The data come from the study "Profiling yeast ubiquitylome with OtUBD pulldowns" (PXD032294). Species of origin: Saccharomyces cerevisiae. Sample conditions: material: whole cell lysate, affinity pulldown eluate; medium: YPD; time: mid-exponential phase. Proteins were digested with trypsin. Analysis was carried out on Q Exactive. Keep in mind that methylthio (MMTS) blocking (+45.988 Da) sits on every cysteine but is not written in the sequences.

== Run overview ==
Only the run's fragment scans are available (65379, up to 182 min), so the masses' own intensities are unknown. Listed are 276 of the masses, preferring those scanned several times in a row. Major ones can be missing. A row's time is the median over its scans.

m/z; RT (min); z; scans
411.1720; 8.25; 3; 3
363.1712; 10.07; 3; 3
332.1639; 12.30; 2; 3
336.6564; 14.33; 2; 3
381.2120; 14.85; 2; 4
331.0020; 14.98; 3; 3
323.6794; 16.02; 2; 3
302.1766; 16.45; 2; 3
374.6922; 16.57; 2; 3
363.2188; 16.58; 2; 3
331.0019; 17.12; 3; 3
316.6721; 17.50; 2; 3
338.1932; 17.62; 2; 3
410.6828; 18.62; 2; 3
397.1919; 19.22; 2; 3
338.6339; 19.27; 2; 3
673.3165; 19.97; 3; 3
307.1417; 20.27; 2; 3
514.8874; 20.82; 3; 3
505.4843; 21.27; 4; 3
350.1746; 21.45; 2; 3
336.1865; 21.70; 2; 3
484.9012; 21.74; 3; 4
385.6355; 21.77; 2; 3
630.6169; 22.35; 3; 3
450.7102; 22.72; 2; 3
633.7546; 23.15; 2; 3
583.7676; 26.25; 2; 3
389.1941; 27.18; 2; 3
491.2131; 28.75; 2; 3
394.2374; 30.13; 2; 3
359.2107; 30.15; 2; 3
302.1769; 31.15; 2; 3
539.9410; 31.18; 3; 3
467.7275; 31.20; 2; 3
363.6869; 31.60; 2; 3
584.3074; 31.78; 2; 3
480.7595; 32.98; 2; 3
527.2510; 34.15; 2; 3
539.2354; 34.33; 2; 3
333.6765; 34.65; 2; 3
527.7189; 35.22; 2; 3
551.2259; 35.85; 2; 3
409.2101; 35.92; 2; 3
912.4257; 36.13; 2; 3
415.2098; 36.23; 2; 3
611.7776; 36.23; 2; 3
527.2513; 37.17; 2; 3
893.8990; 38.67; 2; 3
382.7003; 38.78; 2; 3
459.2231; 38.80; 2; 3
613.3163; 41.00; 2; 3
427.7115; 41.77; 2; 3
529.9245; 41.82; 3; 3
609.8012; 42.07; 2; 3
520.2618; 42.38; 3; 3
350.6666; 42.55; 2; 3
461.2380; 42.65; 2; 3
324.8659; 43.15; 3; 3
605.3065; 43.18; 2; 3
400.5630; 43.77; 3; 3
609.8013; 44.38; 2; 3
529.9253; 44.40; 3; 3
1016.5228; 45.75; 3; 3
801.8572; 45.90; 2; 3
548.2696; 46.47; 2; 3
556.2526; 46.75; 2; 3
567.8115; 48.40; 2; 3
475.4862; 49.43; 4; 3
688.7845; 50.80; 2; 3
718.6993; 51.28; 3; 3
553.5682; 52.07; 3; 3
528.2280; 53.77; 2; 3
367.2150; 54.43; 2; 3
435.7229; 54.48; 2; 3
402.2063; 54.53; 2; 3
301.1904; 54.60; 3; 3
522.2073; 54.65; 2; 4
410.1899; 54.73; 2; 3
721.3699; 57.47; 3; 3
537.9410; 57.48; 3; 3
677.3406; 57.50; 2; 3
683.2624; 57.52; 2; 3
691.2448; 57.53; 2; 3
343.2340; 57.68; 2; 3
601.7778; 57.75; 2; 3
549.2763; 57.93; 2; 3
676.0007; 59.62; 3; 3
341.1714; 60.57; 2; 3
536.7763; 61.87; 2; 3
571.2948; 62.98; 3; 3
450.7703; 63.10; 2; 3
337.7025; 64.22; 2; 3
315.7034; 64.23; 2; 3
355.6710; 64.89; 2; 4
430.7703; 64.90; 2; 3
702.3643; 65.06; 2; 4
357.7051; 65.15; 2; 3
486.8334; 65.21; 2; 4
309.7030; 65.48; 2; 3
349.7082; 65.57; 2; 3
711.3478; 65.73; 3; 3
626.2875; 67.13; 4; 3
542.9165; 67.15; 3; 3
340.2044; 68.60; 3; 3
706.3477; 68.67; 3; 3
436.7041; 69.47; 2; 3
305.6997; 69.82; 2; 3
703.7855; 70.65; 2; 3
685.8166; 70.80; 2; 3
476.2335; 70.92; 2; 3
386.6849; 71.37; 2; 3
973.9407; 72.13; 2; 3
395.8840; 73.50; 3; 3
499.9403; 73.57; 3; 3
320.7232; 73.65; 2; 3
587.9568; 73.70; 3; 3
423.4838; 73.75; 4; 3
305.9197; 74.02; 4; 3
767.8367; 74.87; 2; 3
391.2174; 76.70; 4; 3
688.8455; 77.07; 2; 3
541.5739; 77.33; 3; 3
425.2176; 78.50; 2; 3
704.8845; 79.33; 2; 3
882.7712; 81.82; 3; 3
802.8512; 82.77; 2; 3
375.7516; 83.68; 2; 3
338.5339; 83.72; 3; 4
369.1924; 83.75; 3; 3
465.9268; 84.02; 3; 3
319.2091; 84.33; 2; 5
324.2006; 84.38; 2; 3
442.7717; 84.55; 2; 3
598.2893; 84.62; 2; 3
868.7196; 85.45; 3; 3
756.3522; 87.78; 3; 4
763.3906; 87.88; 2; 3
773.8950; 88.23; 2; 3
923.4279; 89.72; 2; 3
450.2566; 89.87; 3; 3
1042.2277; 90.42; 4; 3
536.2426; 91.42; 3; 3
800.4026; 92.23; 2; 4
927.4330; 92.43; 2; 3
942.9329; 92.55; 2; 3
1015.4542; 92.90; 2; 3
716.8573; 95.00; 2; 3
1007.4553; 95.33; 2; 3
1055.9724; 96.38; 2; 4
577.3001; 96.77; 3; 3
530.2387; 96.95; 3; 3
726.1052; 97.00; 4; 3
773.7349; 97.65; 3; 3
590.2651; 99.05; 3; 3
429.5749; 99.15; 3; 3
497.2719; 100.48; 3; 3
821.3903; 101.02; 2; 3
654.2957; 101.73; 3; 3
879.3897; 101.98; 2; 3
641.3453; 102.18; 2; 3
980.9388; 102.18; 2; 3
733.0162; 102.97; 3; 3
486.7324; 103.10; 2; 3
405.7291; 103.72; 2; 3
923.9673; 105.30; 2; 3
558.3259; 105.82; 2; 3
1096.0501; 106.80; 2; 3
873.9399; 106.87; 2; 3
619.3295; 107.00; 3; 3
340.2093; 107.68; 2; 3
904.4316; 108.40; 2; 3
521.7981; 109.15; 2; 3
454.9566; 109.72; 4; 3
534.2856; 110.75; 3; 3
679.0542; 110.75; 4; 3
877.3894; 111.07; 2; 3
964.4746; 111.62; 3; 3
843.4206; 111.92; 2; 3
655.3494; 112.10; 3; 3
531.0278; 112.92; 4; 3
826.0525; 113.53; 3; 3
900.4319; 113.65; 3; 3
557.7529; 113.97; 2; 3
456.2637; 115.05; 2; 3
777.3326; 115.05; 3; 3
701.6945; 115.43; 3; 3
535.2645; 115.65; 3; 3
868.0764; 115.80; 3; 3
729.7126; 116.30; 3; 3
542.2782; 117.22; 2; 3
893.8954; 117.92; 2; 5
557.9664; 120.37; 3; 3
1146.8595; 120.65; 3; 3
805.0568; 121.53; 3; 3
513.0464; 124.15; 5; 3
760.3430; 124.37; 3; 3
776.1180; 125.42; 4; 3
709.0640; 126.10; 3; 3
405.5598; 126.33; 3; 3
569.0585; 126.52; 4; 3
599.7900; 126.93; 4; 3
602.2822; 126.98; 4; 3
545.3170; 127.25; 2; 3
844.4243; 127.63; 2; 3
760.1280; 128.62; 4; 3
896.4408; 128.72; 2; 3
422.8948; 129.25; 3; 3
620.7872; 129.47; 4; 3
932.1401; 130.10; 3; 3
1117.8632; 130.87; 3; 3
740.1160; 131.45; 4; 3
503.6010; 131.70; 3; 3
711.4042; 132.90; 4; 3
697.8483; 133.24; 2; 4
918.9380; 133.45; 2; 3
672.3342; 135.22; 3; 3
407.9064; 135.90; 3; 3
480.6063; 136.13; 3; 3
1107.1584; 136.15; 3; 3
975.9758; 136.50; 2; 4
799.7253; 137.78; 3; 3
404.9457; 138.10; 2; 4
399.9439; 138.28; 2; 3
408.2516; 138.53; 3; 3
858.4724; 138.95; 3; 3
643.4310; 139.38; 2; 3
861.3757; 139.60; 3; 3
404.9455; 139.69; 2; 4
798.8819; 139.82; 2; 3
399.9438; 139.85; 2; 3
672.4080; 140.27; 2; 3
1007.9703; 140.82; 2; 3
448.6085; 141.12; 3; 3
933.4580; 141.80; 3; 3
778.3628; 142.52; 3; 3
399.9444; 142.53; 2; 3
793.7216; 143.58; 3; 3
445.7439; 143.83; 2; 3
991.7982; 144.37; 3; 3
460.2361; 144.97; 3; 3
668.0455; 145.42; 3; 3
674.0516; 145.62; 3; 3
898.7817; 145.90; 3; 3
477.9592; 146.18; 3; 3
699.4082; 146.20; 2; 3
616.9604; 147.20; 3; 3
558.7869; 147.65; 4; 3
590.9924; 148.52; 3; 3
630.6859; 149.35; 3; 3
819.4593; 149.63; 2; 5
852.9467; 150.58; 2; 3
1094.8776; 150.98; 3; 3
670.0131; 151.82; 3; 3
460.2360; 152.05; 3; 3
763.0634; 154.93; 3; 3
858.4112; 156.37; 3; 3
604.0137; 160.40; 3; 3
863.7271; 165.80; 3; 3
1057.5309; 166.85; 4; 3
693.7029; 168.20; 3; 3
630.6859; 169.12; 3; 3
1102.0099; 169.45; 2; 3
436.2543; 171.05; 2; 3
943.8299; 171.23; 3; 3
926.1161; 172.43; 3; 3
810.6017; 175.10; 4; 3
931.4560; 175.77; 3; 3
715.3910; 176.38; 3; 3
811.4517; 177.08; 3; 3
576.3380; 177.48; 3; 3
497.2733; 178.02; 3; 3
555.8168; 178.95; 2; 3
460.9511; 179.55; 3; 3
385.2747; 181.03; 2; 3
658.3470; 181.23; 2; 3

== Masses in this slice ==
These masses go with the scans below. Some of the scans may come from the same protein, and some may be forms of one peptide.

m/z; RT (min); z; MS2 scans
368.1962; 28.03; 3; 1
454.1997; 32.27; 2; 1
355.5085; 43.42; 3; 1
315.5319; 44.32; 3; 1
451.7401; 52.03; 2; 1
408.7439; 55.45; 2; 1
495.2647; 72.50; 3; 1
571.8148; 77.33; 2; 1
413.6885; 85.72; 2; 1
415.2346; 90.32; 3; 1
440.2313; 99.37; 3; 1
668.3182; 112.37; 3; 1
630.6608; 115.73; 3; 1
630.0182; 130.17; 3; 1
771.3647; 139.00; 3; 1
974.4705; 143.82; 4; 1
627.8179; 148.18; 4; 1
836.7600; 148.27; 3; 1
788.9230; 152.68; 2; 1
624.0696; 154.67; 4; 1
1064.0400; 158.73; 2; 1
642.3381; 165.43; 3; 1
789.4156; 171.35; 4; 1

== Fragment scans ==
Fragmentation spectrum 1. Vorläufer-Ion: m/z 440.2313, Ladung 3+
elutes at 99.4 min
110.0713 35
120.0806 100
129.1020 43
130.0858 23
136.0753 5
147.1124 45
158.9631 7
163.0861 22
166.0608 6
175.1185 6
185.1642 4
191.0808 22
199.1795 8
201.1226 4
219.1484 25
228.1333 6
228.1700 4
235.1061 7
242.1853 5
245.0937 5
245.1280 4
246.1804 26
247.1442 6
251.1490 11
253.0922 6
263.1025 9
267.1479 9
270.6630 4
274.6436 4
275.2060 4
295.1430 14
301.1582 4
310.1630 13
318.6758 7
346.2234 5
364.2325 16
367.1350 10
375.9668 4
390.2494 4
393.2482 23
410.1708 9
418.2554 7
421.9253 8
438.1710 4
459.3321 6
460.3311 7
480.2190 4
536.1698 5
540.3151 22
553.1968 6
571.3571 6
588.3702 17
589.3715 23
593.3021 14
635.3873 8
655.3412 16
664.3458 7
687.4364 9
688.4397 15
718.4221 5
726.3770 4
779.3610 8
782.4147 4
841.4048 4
Call: LIHNN[Deamidated]ADFFVK
Estimated confidence: highly likely, 90%
Also possible: LIHN[Deamidated]NADFFVK (less likely, 5%)
Matched peaks, assuming the first:
| m/z | ion |
|---|---|
| 110.0713 | immonium H |
| 120.0806 | immonium F |
| 129.1020 | y1-H2O |
| 130.0858 | y1-NH3 |
| 147.1124 | y1 |
| 199.1795 | a2 |
| 219.1484 | int FV-CO |
| 228.1700 | y2-H2O |
| 235.1061 | int DF-CO |
| 246.1804 | y2 |
| 247.1442 | int FV |
| 251.1490 | int IH |
| 263.1025 | int DF |
| 267.1479 | int FF-CO |
| 270.6630 | y4^2 |
| 295.1430 | int FF |
| 346.2234 | b3-H2O |
| 364.2325 | b3 |
| 367.1350 | int HNN[Deamidated] |
| 393.2482 | y3 |
| 410.1708 | int DFF |
| 438.1710 | int HNN[Deamidated]A |
| 480.2190 | int IHNN[Deamidated] |
| 540.3151 | y4 |
| 593.3021 | b5 |
| 655.3412 | y5 |
| 726.3770 | y6 |
| 779.3610 | b7 |
| 841.4048 | y7 |

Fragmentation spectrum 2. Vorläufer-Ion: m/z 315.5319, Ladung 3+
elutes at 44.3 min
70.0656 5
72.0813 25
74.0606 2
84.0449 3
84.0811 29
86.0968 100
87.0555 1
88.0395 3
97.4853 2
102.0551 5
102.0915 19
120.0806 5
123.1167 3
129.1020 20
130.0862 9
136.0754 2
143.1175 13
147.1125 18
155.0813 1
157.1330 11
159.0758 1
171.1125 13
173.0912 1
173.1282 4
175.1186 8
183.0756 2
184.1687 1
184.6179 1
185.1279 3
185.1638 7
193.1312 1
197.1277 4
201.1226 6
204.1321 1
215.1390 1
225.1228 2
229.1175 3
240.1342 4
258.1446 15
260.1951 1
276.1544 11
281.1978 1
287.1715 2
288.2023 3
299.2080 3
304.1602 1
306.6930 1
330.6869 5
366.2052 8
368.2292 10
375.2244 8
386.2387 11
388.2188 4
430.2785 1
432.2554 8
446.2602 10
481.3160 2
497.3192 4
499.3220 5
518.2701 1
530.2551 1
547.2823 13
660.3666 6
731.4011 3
Call: KAVSLAVEK
Estimated confidence: almost certain, 99%
Matched peaks:
| m/z | ion |
|---|---|
| 72.0813 | immonium V |
| 74.0606 | y1^2 |
| 84.0449 | immonium E-H2O |
| 84.0811 | immonium K-NH3 |
| 86.0968 | immonium L/I |
| 102.0551 | immonium E |
| 129.1020 | y1-H2O |
| 130.0862 | y1-NH3 |
| 143.1175 | int AV-CO |
| 147.1125 | y1 |
| 157.1330 | int LA-CO |
| 171.1125 | int AV |
| 173.1282 | int SL-CO |
| 184.6179 | b4-H2O^2 |
| 185.1279 | int LA |
| 201.1226 | int SL |
| 229.1175 | int VE |
| 258.1446 | y2-H2O |
| 276.1544 | y2 |
| 281.1978 | b3-H2O |
| 299.2080 | b3 |
| 368.2292 | b4-H2O |
| 375.2244 | y3 |
| 386.2387 | b4 |
| 446.2602 | y4 |
| 481.3160 | b5-H2O |
| 499.3220 | b5 |

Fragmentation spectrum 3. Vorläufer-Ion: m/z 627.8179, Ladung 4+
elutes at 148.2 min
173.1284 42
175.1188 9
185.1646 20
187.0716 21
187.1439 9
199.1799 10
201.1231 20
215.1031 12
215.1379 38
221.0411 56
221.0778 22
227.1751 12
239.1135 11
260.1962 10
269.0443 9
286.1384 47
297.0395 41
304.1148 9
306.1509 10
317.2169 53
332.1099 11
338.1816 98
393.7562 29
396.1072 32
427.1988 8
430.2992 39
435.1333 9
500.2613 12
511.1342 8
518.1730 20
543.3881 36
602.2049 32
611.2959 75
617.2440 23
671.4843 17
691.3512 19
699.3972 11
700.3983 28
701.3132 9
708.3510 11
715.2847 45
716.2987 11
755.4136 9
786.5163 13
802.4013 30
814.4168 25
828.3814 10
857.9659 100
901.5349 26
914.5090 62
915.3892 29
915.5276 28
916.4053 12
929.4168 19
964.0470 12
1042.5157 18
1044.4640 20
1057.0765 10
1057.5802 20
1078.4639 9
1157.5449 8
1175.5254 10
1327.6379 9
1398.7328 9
Call: M[Oxidation]CVDAVLSLDRNDLDDKLIGIK
Estimated confidence: almost certain, 99%
Matched peaks:
| m/z | ion |
|---|---|
| 260.1962 | y2 |
| 269.0443 | a2 |
| 286.1384 | int VDA |
| 297.0395 | b2 |
| 317.2169 | y3 |
| 332.1099 | b3-CH4SO |
| 393.7562 | y7^2 |
| 396.1072 | b3 |
| 430.2992 | y4 |
| 435.1333 | int CVDA |
| 511.1342 | b4 |
| 518.1730 | b5-CH4SO |
| 543.3881 | y5 |
| 617.2440 | b6-CH4SO |
| 671.4843 | y6 |
| 700.3983 | y12^2 |
| 786.5163 | y7 |
| 857.9659 | y15^2 |
| 901.5349 | y8 |
| 914.5090 | y16^2 |
| 964.0470 | y17^2 |
| 1057.0765 | y19^2 |
| 1057.5802 | y19^2+i |

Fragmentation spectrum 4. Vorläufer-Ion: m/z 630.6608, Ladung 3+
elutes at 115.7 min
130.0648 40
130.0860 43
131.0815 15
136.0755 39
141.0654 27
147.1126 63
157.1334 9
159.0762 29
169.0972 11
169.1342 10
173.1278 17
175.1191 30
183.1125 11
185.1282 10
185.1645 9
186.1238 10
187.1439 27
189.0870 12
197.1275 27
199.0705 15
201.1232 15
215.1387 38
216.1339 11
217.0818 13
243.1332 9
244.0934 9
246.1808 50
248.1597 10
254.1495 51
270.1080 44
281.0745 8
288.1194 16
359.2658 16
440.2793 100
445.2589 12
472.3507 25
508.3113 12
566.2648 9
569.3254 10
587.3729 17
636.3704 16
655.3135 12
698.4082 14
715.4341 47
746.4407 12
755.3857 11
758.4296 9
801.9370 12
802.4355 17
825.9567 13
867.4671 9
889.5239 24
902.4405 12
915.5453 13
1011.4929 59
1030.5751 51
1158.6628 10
Call: ASELDESKDSIQDLIVK
Estimated confidence: almost certain, 99%
Matched peaks:
| m/z | ion |
|---|---|
| 130.0860 | y1-NH3 |
| 131.0815 | a2 |
| 141.0654 | b2-H2O |
| 147.1126 | y1 |
| 159.0762 | b2 |
| 246.1808 | y2 |
| 270.1080 | b3-H2O |
| 288.1194 | b3 |
| 359.2658 | y3 |
| 472.3507 | y4 |
| 587.3729 | y5 |
| 698.4082 | y6-NH3 |
| 715.4341 | y6 |
| 801.9370 | y14^2 |
| 802.4355 | y14^2+i |
| 915.5453 | y8 |
| 1030.5751 | y9 |
| 1158.6628 | y10 |

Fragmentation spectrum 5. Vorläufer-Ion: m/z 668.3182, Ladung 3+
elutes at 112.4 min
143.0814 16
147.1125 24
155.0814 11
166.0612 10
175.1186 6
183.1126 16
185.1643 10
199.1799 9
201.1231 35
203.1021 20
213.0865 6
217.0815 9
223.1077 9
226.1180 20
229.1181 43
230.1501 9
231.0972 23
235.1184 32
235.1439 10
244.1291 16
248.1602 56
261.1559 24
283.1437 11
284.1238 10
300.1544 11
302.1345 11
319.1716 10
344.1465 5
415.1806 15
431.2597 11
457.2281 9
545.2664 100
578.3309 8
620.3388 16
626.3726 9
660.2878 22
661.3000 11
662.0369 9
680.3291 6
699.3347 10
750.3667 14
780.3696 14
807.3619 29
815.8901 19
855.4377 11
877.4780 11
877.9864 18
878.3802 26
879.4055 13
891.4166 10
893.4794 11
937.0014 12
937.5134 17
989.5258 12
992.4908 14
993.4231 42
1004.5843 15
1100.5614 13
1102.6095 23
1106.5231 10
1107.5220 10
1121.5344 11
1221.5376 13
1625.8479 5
Call: AATEAYFQEHNYFGLNK
Estimated confidence: highly likely, 90%
Matched peaks:
| m/z | ion |
|---|---|
| 143.0814 | b2 |
| 147.1125 | y1 |
| 226.1180 | b3-H2O |
| 244.1291 | b3 |
| 261.1559 | y2 |
| 284.1238 | int ATE-H2O |
| 302.1345 | int ATE |
| 431.2597 | y4 |
| 578.3309 | y5 |
| 780.3696 | y12^2 |
| 807.3619 | y13-NH3^2 |
| 815.8901 | y13^2 |
| 855.4377 | y7 |
| 992.4908 | y8 |
| 993.4231 | b9-H2O |
| 1121.5344 | y9 |

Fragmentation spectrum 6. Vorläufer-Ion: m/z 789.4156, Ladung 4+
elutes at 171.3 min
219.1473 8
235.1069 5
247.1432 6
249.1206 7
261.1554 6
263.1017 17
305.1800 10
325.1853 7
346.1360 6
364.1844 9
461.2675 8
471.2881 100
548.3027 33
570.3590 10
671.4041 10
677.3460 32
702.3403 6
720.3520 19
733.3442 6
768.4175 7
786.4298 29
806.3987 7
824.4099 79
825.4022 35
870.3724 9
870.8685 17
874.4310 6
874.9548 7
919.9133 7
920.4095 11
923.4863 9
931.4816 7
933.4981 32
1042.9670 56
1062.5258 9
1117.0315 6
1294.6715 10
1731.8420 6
Call: YTKPTEPN[Deamidated]GIKLEQFIFDVFDTVPLNK
Estimated confidence: more likely than not, 80%
Also possible: YTKPTEPNGIKLEQFIFDVFDTVPLNK at M+1 (less likely, 5%); anything else (less likely, 15%)
Matched peaks, assuming the first:
| m/z | ion |
|---|---|
| 261.1554 | y2 |
| 325.1853 | int PLN |
| 471.2881 | y4 |
| 570.3590 | y5 |
| 671.4041 | y6 |
| 702.3403 | b6-H2O |
| 720.3520 | b6 |
| 768.4175 | y7-H2O |
| 786.4298 | y7 |
| 933.4981 | y8 |
| 1294.6715 | y11 |

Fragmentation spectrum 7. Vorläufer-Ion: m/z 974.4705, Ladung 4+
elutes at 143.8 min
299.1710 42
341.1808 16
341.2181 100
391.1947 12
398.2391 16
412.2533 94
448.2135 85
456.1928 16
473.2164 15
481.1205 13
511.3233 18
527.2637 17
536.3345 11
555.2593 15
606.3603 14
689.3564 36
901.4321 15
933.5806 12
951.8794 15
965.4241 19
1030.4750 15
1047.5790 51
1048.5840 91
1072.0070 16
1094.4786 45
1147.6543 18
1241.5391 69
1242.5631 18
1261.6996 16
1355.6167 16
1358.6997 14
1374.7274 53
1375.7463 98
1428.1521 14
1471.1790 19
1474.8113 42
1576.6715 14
Call: VIQAVGGSIQSTTSDIKPEHLGTCALFEEM[Oxidation]QIGSER at M+1
Estimated confidence: more likely than not, 65%
Also possible: VIQAVGGSIQ[Deamidated]STTSDIKPEHLGTCALFEEM[Oxidation]QIGSER (less likely, 20%)
Matched peaks, assuming the first:
| m/z | ion |
|---|---|
| 299.1710 | int QAV |
| 341.2181 | b3 |
| 391.1947 | y3 |
| 412.2533 | b4 |
| 448.2135 | y4 |
| 511.3233 | b5 |
| 689.3564 | y6 |
| 901.4321 | y8-CH4SO |
| 965.4241 | y8 |
| 1030.4750 | y9-CH4SO |
| 1094.4786 | y9 |
| 1241.5391 | y10 |
| 1471.1790 | y26^2 |

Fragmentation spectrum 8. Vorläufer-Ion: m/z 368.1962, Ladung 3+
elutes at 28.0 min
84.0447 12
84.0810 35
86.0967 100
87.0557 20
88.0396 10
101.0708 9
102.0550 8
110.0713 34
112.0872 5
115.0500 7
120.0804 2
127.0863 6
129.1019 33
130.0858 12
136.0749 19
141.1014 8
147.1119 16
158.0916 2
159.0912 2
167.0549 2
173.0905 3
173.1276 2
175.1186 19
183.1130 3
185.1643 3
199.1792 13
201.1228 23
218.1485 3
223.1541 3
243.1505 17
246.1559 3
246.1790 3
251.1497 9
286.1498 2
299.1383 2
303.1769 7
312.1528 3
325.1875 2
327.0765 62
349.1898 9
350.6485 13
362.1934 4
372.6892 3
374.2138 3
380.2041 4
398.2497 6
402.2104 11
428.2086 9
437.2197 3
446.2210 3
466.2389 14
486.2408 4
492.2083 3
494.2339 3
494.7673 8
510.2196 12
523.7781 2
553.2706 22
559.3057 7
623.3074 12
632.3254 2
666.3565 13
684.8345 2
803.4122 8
Call: KWEREAGAR
Estimated confidence: highly likely, 90%
Matched peaks:
| m/z | ion |
|---|---|
| 84.0447 | immonium E-H2O |
| 84.0810 | immonium K-NH3 |
| 102.0550 | immonium E |
| 112.0872 | immonium R-NH3 |
| 158.0916 | b2^2 |
| 159.0912 | immonium W |
| 175.1186 | y1 |
| 246.1559 | y2 |
| 286.1498 | y3-NH3 |
| 303.1769 | y3 |
| 362.1934 | precursor-H2O^3 |
| 374.2138 | y4 |

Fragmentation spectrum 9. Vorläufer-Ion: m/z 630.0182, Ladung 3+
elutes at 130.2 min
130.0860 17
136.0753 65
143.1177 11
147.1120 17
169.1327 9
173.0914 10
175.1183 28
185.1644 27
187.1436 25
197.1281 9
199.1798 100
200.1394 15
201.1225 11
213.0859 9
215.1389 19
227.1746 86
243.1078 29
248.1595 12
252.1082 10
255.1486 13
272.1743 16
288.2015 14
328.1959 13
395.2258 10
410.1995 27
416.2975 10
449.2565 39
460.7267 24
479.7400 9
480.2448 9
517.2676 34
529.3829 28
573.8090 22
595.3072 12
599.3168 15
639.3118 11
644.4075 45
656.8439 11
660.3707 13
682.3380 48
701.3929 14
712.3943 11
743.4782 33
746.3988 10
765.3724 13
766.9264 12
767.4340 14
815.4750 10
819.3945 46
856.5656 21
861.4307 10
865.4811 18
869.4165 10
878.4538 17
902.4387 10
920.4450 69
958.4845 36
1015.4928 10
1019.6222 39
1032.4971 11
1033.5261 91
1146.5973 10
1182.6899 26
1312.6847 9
Call: AGNIVNHYYLVDLLKR
Estimated confidence: almost certain, 99%
Matched peaks:
| m/z | ion |
|---|---|
| 136.0753 | immonium Y |
| 175.1183 | y1 |
| 200.1394 | y3-NH3^2 |
| 243.1078 | b3 |
| 416.2975 | y3 |
| 529.3829 | y4 |
| 644.4075 | y5 |
| 660.3707 | y10^2 |
| 743.4782 | y6 |
| 766.9264 | y12^2 |
| 767.4340 | y12^2+i |
| 856.5656 | y7 |
| 869.4165 | b8 |
| 1019.6222 | y8 |
| 1032.4971 | b9 |
| 1182.6899 | y9 |

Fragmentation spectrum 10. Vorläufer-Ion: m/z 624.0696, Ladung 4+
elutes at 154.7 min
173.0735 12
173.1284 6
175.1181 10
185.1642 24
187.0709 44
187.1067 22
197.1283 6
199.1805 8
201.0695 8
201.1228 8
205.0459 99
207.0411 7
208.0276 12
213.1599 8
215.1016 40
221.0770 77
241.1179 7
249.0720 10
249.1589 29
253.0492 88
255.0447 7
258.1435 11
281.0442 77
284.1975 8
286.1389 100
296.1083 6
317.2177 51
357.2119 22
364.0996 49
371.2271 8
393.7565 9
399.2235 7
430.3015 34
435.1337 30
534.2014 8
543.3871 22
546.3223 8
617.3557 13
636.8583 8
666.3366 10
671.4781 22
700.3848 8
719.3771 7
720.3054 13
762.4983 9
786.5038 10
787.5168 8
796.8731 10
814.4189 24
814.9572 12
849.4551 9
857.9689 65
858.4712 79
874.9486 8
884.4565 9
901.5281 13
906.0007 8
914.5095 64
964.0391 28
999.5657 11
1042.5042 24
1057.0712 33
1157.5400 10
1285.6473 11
Call: MCVDAVLSLDRNDLDDKLIGIK at M+1
Estimated confidence: almost certain, 99%
Matched peaks:
| m/z | ion |
|---|---|
| 253.0492 | a2 |
| 281.0442 | b2 |
| 284.1975 | int AVL |
| 286.1389 | int VDA |
| 317.2177 | y3 |
| 357.2119 | int DKL |
| 364.0996 | int CVD |
| 371.2271 | int AVLS |
| 393.7565 | y7^2 |
| 399.2235 | int DAVL |
| 430.3015 | y4 |
| 435.1337 | int CVDA |
| 543.3871 | y5 |
| 671.4781 | y6 |
| 786.5038 | y7 |
| 849.4551 | y15-NH3^2 |
| 857.9689 | y15^2 |
| 858.4712 | y15^2+i |
| 901.5281 | y8 |
| 906.0007 | y16-NH3^2 |
| 914.5095 | y16^2 |
| 964.0391 | y17^2 |
| 999.5657 | y18^2 |
| 1057.0712 | y19^2 |

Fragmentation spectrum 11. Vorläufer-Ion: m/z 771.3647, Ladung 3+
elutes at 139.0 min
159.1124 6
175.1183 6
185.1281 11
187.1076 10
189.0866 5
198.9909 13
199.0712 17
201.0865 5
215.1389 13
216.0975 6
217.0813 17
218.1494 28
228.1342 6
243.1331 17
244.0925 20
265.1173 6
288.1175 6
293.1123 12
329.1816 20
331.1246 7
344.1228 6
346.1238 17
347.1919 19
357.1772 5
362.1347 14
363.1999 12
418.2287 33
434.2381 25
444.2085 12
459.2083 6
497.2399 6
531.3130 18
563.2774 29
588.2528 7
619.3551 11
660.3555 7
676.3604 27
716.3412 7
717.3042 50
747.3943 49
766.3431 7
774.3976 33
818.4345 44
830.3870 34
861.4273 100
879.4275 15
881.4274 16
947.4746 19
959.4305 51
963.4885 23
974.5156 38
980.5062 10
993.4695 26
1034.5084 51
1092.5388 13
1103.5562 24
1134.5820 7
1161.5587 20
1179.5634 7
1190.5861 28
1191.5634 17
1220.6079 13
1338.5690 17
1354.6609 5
Call: NEKPCVIEYSEISNELAEAK
Estimated confidence: almost certain, 99%
Matched peaks:
| m/z | ion |
|---|---|
| 185.1281 | int LA |
| 189.0866 | int SE-CO |
| 199.0712 | int SE-H2O |
| 201.0865 | int AE |
| 215.1389 | int IE-CO |
| 216.0975 | a2 |
| 217.0813 | int SE |
| 218.1494 | y2 |
| 243.1331 | int IE |
| 244.0925 | b2 |
| 265.1173 | int EY-CO |
| 293.1123 | int EY |
| 329.1816 | y3-H2O |
| 331.1246 | int SNE |
| 346.1238 | int PCV |
| 347.1919 | y3 |
| 357.1772 | int NEL |
| 418.2287 | y4 |
| 444.2085 | int EISN |
| 459.2083 | int PCVI |
| 531.3130 | y5 |
| 588.2528 | int PCVIE |
| 660.3555 | y6 |
| 717.3042 | b6 |
| 774.3976 | y7 |
| 830.3870 | b7 |
| 861.4273 | y8 |
| 959.4305 | b8 |
| 974.5156 | y9 |
| 1103.5562 | y10 |
| 1190.5861 | y11 |
| 1338.5690 | b11 |

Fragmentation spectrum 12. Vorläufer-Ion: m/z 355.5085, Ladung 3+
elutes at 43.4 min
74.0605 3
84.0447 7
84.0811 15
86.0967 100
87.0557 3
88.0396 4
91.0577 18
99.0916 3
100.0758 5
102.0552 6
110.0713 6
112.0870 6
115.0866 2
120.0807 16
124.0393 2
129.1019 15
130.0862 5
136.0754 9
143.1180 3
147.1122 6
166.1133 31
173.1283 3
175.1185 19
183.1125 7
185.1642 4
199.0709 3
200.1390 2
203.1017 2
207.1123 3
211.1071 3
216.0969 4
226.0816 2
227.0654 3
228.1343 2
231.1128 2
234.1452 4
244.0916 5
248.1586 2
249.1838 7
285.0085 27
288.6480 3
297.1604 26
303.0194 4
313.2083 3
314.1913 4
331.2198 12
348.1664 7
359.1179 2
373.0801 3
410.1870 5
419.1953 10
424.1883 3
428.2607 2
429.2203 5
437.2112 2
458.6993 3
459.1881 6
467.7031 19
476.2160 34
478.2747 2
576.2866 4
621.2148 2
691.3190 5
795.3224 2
Call: LNEDFDRR
Estimated confidence: almost certain, 99%
Matched peaks:
| m/z | ion |
|---|---|
| 84.0447 | immonium E-H2O |
| 86.0967 | immonium L/I |
| 87.0557 | immonium N |
| 88.0396 | immonium D |
| 102.0552 | immonium E |
| 112.0870 | immonium R-NH3 |
| 120.0807 | immonium F |
| 166.1133 | y2^2 |
| 175.1185 | y1 |
| 200.1390 | a2 |
| 211.1071 | b2-NH3 |
| 216.0969 | int NE-CO |
| 226.0816 | int NE-H2O |
| 228.1343 | b2 |
| 244.0916 | int NE |
| 288.6480 | y4-NH3^2 |
| 297.1604 | y4^2 |
| 313.2083 | y2-H2O |
| 314.1913 | y2-NH3 |
| 331.2198 | y2 |
| 359.1179 | int NED |
| 410.1870 | y6-H2O^2 |
| 419.1953 | y6^2 |
| 429.2203 | y3-NH3 |
| 467.7031 | y7-NH3^2 |
| 476.2160 | y7^2 |
| 576.2866 | y4-NH3 |
| 691.3190 | y5-NH3 |

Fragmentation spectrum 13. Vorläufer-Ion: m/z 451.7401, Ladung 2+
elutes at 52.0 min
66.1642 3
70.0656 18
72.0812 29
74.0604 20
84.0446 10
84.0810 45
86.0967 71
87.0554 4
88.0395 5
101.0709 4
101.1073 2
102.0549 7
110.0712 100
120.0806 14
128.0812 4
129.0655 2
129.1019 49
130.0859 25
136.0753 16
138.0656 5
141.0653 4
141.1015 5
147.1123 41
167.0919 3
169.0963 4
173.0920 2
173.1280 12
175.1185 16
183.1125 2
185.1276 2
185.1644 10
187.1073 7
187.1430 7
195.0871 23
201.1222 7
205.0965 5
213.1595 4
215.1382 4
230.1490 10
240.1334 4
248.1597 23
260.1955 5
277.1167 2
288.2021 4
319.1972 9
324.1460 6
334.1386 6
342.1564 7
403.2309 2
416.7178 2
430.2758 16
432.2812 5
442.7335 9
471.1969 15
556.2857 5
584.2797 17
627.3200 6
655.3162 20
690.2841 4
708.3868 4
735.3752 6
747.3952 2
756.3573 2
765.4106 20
Call: HGFELATK
Estimated confidence: almost certain, 99%
Matched peaks:
| m/z | ion |
|---|---|
| 74.0604 | immonium T |
| 84.0446 | immonium E-H2O |
| 84.0810 | immonium K-NH3 |
| 86.0967 | immonium L/I |
| 101.1073 | immonium K |
| 102.0549 | immonium E |
| 110.0712 | immonium H |
| 120.0806 | immonium F |
| 129.1019 | y1-H2O |
| 130.0859 | y1-NH3 |
| 147.1123 | y1 |
| 167.0919 | a2 |
| 173.0920 | int AT |
| 185.1276 | int LA |
| 195.0871 | b2 |
| 205.0965 | int GF |
| 230.1490 | y2-H2O |
| 248.1597 | y2 |
| 277.1167 | int FE |
| 319.1972 | y3 |
| 324.1460 | b3-H2O |
| 334.1386 | int GFE |
| 342.1564 | b3 |
| 432.2812 | y4 |
| 442.7335 | precursor-H2O^2 |
| 471.1969 | b4 |
| 556.2857 | a5 |
| 584.2797 | b5 |
| 627.3200 | a6 |
| 655.3162 | b6 |
| 708.3868 | y6 |
| 747.3952 | y7-H2O |
| 756.3573 | b7 |
| 765.4106 | y7 |

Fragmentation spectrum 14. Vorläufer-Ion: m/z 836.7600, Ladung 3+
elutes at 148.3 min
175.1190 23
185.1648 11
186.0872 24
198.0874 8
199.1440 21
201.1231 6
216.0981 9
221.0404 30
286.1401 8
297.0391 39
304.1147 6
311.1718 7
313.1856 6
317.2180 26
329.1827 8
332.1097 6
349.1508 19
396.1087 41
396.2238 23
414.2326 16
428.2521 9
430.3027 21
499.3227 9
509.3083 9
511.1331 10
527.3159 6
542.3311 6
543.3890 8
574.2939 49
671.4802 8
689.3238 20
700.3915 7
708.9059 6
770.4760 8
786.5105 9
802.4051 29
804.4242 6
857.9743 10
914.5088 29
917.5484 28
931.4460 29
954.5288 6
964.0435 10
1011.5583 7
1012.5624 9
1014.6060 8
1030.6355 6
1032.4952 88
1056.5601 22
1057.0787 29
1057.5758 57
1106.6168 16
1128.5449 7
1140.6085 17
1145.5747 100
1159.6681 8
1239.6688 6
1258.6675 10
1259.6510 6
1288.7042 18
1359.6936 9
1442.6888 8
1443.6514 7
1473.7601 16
The same neutral mass as scan 3, at another charge and at about the same time. The peaks in common include scan 3's y5, y6, y7, y12^2, y15^2, y16^2, y17^2 and y19^2.
Call: M[Oxidation]CVDAVLSLDRNDLDDKLIGIK
Estimated confidence: highly likely, 90%
Matched peaks:
| m/z | ion |
|---|---|
| 286.1401 | int VDA |
| 297.0391 | b2 |
| 317.2180 | y3 |
| 332.1097 | b3-CH4SO |
| 396.1087 | b3 |
| 430.3027 | y4 |
| 511.1331 | b4 |
| 543.3890 | y5 |
| 671.4802 | y6 |
| 700.3915 | y12^2 |
| 786.5105 | y7 |
| 857.9743 | y15^2 |
| 914.5088 | y16^2 |
| 964.0435 | y17^2 |
| 1014.6060 | y9 |
| 1057.0787 | y19^2 |
| 1057.5758 | y19^2+i |
| 1106.6168 | y20^2 |

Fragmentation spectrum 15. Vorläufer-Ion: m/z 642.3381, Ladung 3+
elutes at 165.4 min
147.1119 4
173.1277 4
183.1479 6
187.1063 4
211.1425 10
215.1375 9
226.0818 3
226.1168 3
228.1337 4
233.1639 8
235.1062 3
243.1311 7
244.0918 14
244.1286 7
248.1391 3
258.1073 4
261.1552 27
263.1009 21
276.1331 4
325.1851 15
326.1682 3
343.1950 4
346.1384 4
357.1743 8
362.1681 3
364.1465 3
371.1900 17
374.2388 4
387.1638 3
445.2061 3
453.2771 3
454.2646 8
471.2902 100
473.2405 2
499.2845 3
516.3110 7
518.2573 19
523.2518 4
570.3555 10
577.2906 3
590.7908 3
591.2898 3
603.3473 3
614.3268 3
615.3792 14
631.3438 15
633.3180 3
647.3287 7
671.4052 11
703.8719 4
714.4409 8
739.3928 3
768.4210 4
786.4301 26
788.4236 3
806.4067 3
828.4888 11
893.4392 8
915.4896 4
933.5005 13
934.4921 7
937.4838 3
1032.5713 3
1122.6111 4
Call: LEQFIFDVFDTVPLNK
Estimated confidence: almost certain, 99%
Matched peaks:
| m/z | ion |
|---|---|
| 147.1119 | y1 |
| 183.1479 | int PL-CO |
| 211.1425 | int PL |
| 215.1375 | a2 |
| 228.1337 | int LN |
| 235.1062 | int FD-CO |
| 243.1311 | b2 |
| 244.1286 | y2-NH3 |
| 248.1391 | int QF-CO |
| 258.1073 | int EQ |
| 261.1552 | y2 |
| 263.1009 | int FD |
| 276.1331 | int QF |
| 325.1851 | int PLN |
| 343.1950 | a3 |
| 346.1384 | int FDT-H2O |
| 362.1681 | int FDV |
| 364.1465 | int FDT |
| 371.1900 | b3 |
| 374.2388 | y3 |
| 453.2771 | y4-H2O |
| 454.2646 | y4-NH3 |
| 471.2902 | y4 |
| 518.2573 | b4 |
| 523.2518 | int FIFD |
| 570.3555 | y5 |
| 603.3473 | a5 |
| 631.3438 | b5 |
| 671.4052 | y6 |
| 768.4210 | y7-H2O |
| 786.4301 | y7 |
| 893.4392 | b7 |
| 915.4896 | y8-H2O |
| 933.5005 | y8 |
| 1032.5713 | y9 |

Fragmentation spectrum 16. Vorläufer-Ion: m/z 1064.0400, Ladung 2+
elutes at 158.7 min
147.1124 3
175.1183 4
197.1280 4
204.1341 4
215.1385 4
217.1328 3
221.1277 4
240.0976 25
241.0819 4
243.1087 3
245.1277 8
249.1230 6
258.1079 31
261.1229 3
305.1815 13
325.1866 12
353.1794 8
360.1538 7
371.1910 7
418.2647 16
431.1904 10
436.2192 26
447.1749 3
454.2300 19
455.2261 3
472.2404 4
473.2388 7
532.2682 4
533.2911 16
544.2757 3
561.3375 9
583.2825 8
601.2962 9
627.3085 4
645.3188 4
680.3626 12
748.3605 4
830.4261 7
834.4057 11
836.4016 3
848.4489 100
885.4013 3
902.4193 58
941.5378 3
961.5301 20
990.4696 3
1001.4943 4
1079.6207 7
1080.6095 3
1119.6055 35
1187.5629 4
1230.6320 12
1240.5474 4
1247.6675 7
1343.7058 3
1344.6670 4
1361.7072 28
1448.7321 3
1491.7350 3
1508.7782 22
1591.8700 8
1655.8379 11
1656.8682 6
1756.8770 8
Call: EQITFFNQGTLPAFDLTGK
Estimated confidence: almost certain, 99%
Matched peaks:
| m/z | ion |
|---|---|
| 147.1124 | y1 |
| 197.1280 | int IT-H2O |
| 204.1341 | y2 |
| 215.1385 | int IT |
| 221.1277 | int TF-CO |
| 240.0976 | b2-H2O |
| 241.0819 | b2-NH3 |
| 243.1087 | int NQ |
| 249.1230 | int TF |
| 258.1079 | b2 |
| 305.1815 | y3 |
| 353.1794 | b3-H2O |
| 371.1910 | b3 |
| 418.2647 | y4 |
| 431.1904 | int PAFD |
| 454.2300 | b4-H2O |
| 472.2404 | b4 |
| 533.2911 | y5 |
| 544.2757 | int PAFDL |
| 601.2962 | b5-H2O |
| 645.3188 | int PAFDLT |
| 680.3626 | y6 |
| 748.3605 | b6-H2O |
| 848.4489 | y8 |
| 961.5301 | y9 |
| 990.4696 | b8-H2O |
| 1119.6055 | y11 |
| 1230.6320 | y12-NH3 |
| 1247.6675 | y12 |
| 1343.7058 | y13-H2O |
| 1344.6670 | y13-NH3 |
| 1361.7072 | y13 |
| 1491.7350 | y14-NH3 |
| 1508.7782 | y14 |
| 1655.8379 | y15 |
| 1756.8770 | y16 |

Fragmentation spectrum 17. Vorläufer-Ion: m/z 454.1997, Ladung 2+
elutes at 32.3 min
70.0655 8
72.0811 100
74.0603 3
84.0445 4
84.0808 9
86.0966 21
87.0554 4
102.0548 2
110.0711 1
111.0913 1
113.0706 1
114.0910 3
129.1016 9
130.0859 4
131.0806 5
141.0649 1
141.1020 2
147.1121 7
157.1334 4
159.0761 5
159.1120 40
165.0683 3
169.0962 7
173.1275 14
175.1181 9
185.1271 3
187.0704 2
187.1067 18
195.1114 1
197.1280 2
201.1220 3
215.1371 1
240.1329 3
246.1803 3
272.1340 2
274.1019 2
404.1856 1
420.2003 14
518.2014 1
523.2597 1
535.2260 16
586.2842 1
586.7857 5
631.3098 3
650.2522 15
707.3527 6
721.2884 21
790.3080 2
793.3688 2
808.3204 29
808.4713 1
Call: VSADDMNR
Estimated confidence: almost certain, 99%
Matched peaks:
| m/z | ion |
|---|---|
| 72.0811 | immonium V |
| 87.0554 | immonium N |
| 131.0806 | int SA-CO |
| 141.0649 | int SA-H2O |
| 159.0761 | int SA |
| 159.1120 | a2 |
| 169.0962 | b2-H2O |
| 175.1181 | y1 |
| 187.0704 | int AD |
| 187.1067 | b2 |
| 240.1329 | b3-H2O |
| 272.1340 | y2-NH3 |
| 274.1019 | int SAD |
| 420.2003 | y3 |
| 518.2014 | y4-NH3 |
| 535.2260 | y4 |
| 650.2522 | y5 |
| 721.2884 | y6 |
| 790.3080 | y7-H2O |
| 808.3204 | y7 |

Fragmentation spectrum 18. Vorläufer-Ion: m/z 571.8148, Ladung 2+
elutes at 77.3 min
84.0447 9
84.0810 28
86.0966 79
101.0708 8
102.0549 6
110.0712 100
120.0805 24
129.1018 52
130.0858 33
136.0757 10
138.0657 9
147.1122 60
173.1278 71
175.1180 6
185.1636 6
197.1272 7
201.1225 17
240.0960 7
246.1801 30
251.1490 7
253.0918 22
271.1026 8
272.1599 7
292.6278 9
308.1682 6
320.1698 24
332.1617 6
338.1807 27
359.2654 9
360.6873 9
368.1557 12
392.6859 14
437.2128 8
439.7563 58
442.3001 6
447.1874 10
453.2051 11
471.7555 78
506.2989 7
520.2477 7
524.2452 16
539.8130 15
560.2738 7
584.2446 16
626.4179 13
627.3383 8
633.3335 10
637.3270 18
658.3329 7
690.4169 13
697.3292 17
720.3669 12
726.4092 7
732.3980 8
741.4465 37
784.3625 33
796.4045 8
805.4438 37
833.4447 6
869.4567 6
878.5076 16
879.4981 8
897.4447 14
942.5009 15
Call: SLHDAIM[Oxidation]IVK
Estimated confidence: almost certain, 99%
Matched peaks:
| m/z | ion |
|---|---|
| 84.0810 | immonium K-NH3 |
| 86.0966 | immonium L/I |
| 110.0712 | immonium H |
| 129.1018 | y1-H2O |
| 130.0858 | y1-NH3 |
| 147.1122 | y1 |
| 173.1278 | a2 |
| 201.1225 | b2 |
| 246.1801 | y2 |
| 251.1490 | int LH |
| 253.0918 | int HD |
| 320.1698 | b3-H2O |
| 332.1617 | int AIM[Oxidation] |
| 338.1807 | b3 |
| 359.2654 | y3 |
| 392.6859 | b7^2 |
| 437.2128 | int LHDA |
| 439.7563 | y8-CH4SO^2 |
| 442.3001 | y4-CH4SO |
| 447.1874 | int DAIM[Oxidation] |
| 453.2051 | b4 |
| 471.7555 | y8^2 |
| 506.2989 | y4 |
| 524.2452 | b5 |
| 539.8130 | precursor-CH4SO^2 |
| 626.4179 | y6-CH4SO |
| 637.3270 | b6 |
| 690.4169 | y6 |
| 720.3669 | b7-CH4SO |
| 741.4465 | y7-CH4SO |
| 784.3625 | b7 |
| 805.4438 | y7 |
| 833.4447 | b8-CH4SO |
| 869.4567 | a8 |
| 878.5076 | y8-CH4SO |
| 897.4447 | b8 |
| 942.5009 | y8 |

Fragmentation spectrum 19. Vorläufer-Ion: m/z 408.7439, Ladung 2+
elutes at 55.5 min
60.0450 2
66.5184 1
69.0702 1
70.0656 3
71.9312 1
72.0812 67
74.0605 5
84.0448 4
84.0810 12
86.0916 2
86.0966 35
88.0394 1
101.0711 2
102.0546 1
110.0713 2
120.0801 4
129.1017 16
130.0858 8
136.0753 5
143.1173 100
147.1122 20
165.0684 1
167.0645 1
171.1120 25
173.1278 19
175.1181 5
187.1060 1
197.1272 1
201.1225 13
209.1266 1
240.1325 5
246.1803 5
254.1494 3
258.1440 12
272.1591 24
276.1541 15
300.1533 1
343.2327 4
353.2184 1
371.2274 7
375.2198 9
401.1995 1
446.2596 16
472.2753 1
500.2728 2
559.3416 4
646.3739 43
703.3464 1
Compared with scan 2, this peptide measures about 128.10 Da lighter. Shared peaks include that scan's y1, y2, y3 and y4. Shifted by that mass: scan 2's b3 to 171.1120 (b2 here), b4 to 258.1440 (b3 here), b5 to 371.2274 (b4 here).
Call: AVSLAVEK
Estimated confidence: almost certain, 99%
Matched peaks:
| m/z | ion |
|---|---|
| 60.0450 | immonium S |
| 72.0812 | immonium V |
| 84.0448 | immonium E-H2O |
| 84.0810 | immonium K-NH3 |
| 86.0966 | immonium L/I |
| 102.0546 | immonium E |
| 129.1017 | y1-H2O |
| 130.0858 | y1-NH3 |
| 143.1173 | a2 |
| 147.1122 | y1 |
| 171.1120 | b2 |
| 173.1278 | int SL-CO |
| 187.1060 | int VS |
| 201.1225 | int SL |
| 240.1325 | b3-H2O |
| 254.1494 | int SLA-H2O |
| 258.1440 | b3 |
| 272.1591 | int SLA |
| 276.1541 | y2 |
| 300.1533 | int AVE |
| 343.2327 | a4 |
| 353.2184 | b4-H2O |
| 371.2274 | b4 |
| 375.2198 | y3 |
| 446.2596 | y4 |
| 559.3416 | y5 |
| 646.3739 | y6 |

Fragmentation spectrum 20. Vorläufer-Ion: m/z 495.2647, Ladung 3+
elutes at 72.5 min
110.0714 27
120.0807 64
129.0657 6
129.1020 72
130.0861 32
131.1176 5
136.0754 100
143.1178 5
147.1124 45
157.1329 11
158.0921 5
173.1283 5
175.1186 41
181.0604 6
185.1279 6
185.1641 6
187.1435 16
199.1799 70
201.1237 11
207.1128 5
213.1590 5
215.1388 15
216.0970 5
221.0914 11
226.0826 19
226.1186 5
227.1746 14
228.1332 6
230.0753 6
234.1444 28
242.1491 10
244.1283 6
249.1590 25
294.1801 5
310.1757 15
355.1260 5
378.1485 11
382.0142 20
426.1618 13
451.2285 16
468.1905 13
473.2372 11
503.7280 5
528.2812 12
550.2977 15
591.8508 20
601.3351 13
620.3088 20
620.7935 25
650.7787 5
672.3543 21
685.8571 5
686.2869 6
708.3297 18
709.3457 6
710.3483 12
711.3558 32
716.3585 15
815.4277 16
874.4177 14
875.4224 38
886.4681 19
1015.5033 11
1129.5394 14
Call: LLQNEAVDKYYK
Estimated confidence: almost certain, 99%
Matched peaks:
| m/z | ion |
|---|---|
| 129.1020 | y1-H2O |
| 130.0861 | y1-NH3 |
| 136.0754 | immonium Y |
| 147.1124 | y1 |
| 199.1799 | a2 |
| 227.1746 | b2 |
| 310.1757 | y2 |
| 473.2372 | y3 |
| 601.3351 | y4 |
| 620.3088 | y10-H2O^2 |
| 620.7935 | y10-NH3^2 |
| 685.8571 | y11^2 |
| 716.3585 | y5 |
| 815.4277 | y6 |
| 886.4681 | y7 |
| 1015.5033 | y8 |
| 1129.5394 | y9 |

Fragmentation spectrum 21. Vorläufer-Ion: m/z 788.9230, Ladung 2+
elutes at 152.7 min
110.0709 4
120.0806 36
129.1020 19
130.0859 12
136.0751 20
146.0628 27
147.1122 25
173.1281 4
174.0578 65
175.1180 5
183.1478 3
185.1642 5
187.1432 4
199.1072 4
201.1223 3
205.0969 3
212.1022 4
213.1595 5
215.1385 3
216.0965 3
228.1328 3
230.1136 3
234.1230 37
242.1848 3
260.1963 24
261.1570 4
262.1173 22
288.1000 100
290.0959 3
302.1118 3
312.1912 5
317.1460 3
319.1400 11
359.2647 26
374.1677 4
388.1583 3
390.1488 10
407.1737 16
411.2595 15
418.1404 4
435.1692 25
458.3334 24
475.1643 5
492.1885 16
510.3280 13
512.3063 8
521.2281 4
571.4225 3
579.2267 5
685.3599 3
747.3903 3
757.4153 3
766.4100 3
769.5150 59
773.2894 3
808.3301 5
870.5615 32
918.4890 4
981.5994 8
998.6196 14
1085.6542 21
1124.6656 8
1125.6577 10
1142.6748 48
Call: [Acetyl]-MNFGSQTPTIVVLK
Estimated confidence: almost certain, 99%
Matched peaks:
| m/z | ion |
|---|---|
| 120.0806 | immonium F |
| 129.1020 | y1-H2O |
| 130.0859 | y1-NH3 |
| 146.0628 | a1 |
| 147.1122 | y1 |
| 174.0578 | b1 |
| 185.1642 | int IV-CO |
| 187.1432 | int TI-CO |
| 199.1072 | int TP |
| 205.0969 | int FG |
| 212.1022 | int QT-H2O |
| 213.1595 | int IV |
| 215.1385 | int TI |
| 216.0965 | int SQ |
| 230.1136 | int QT |
| 234.1230 | int NF-CO |
| 242.1848 | y2-H2O |
| 260.1963 | y2 |
| 262.1173 | int NF |
| 288.1000 | b2 |
| 312.1912 | int PTI |
| 317.1460 | int SQT |
| 319.1400 | int NFG |
| 359.2647 | y3 |
| 374.1677 | int GSQT |
| 407.1737 | a3 |
| 411.2595 | int PTIV |
| 418.1404 | b3-NH3 |
| 435.1692 | b3 |
| 458.3334 | y4 |
| 475.1643 | b4-NH3 |
| 492.1885 | b4 |
| 510.3280 | int PTIVV |
| 571.4225 | y5 |
| 579.2267 | b5 |
| 769.5150 | y7 |
| 808.3301 | b7 |
| 870.5615 | y8 |
| 981.5994 | y9-NH3 |
| 998.6196 | y9 |
| 1085.6542 | y10 |
| 1124.6656 | y11-H2O |
| 1125.6577 | y11-NH3 |
| 1142.6748 | y11 |

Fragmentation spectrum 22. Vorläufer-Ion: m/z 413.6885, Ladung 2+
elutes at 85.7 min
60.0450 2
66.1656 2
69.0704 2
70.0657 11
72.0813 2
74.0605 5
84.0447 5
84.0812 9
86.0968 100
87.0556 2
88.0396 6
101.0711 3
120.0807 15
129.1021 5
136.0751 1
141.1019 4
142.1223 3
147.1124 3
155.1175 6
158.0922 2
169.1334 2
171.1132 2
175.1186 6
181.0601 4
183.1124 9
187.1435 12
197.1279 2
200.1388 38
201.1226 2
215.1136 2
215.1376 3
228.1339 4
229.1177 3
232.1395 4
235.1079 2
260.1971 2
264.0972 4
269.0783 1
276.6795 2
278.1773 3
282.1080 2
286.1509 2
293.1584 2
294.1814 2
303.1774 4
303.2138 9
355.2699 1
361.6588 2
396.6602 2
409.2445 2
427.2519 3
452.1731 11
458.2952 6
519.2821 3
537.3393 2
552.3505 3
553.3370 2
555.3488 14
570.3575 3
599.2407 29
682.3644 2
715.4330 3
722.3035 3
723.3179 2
Call: NIFCAGR
Estimated confidence: almost certain, 99%
Matched peaks:
| m/z | ion |
|---|---|
| 86.0968 | immonium L/I |
| 87.0556 | a1 |
| 120.0807 | immonium F |
| 158.0922 | y1-NH3 |
| 175.1186 | y1 |
| 200.1388 | a2 |
| 215.1136 | y2-NH3 |
| 228.1339 | b2 |
| 232.1395 | y2 |
| 286.1509 | y3-NH3 |
| 303.1774 | y3 |
| 452.1731 | y4 |
| 599.2407 | y5 |

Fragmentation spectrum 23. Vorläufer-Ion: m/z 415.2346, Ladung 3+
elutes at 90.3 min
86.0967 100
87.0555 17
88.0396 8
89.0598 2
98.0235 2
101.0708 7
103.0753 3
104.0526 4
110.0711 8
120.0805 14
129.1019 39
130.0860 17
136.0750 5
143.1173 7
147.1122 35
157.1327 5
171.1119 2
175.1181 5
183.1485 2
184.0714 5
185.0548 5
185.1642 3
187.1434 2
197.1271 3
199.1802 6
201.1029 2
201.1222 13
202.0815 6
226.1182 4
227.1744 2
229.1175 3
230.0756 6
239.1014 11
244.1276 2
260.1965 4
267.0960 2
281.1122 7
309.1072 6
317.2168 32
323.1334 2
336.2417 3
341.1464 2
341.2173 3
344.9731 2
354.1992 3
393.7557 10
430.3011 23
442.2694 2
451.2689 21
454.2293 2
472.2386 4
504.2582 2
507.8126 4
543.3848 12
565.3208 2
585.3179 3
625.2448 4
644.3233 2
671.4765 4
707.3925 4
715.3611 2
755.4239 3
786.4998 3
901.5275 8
Against scan 3, this peptide measures about 1264.56 Da lighter. Shared peaks include scan 3's y2, y3, y4, y5, y6, y7, y7^2 and y8.
Call: NDLDDKLIGIK
Estimated confidence: almost certain, 99%
Matched peaks:
| m/z | ion |
|---|---|
| 86.0967 | immonium L/I |
| 87.0555 | a1 |
| 88.0396 | immonium D |
| 129.1019 | y1-H2O |
| 130.0860 | y1-NH3 |
| 143.1173 | int IG-CO |
| 147.1122 | y1 |
| 171.1119 | int IG |
| 199.1802 | int LI-CO |
| 201.1222 | int DL-CO |
| 202.0815 | a2 |
| 227.1744 | int LI |
| 229.1175 | int DL |
| 230.0756 | b2 |
| 244.1276 | int DK |
| 260.1965 | y2 |
| 317.2168 | y3 |
| 336.2417 | y6^2 |
| 393.7557 | y7^2 |
| 430.3011 | y4 |
| 442.2694 | y8-H2O^2 |
| 451.2689 | y8^2 |
| 472.2386 | int LDDK |
| 507.8126 | y9^2 |
| 543.3848 | y5 |
| 565.3208 | y10^2 |
| 671.4765 | y6 |
| 786.4998 | y7 |
| 901.5275 | y8 |

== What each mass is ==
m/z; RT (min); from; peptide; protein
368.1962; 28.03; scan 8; KWEREAGAR; ZUO1
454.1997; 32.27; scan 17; VSADDMNR; CCT7
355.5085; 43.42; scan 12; LNEDFDRR; QRI1
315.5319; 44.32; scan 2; KAVSLAVEK; CCT7
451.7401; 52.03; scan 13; HGFELATK; QRI1
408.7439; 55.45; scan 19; AVSLAVEK; CCT7
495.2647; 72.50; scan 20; LLQNEAVDKYYK; VPS45
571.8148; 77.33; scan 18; SLHDAIM[Oxidation]IVK; CCT7
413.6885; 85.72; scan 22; NIFCAGR; CCT7
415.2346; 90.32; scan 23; NDLDDKLIGIK; CCT7
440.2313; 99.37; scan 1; LIHNN[Deamidated]ADFFVK (site uncertain); CCT7
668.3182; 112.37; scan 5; AATEAYFQEHNYFGLNK; QRI1
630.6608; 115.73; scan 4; ASELDESKDSIQDLIVK; SMC3
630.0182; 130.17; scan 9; AGNIVNHYYLVDLLKR; QRI1
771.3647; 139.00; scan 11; NEKPCVIEYSEISNELAEAK; QRI1
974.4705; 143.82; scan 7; VIQAVGGSIQSTTSDIKPEHLGTCALFEEM[Oxidation]QIGSER at M+1 (uncertain); CCT7
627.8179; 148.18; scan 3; M[Oxidation]CVDAVLSLDRNDLDDKLIGIK; CCT7
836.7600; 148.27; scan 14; M[Oxidation]CVDAVLSLDRNDLDDKLIGIK; CCT7
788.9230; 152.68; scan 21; [Acetyl]-MNFGSQTPTIVVLK; CCT7
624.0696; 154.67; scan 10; MCVDAVLSLDRNDLDDKLIGIK at M+1; CCT7
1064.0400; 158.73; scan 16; EQITFFNQGTLPAFDLTGK; QRI1
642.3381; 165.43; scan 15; LEQFIFDVFDTVPLNK; QRI1
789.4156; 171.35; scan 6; YTKPTEPN[Deamidated]GIKLEQFIFDVFDTVPLNK (uncertain); QRI1

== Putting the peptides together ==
- Scans 1, 2, 3, 7, 10, 14, 17, 18, 19, 21, 22 and 23: 10 peptides of T-complex protein 1 subunit eta (CCT7, P42943). These scans cover residues 1-14, 131-139, 170-202, 311-361 and 392-401 of its 550 residues.
- Scans 5, 6, 9, 11, 12, 13, 15 and 16: 8 peptides of UDP-N-acetylglucosamine pyrophosphorylase (QRI1, P43123). These scans cover residues 170-205, 234-241, 270-277, 295-314, 324-339 and 367-393 of its 477 residues.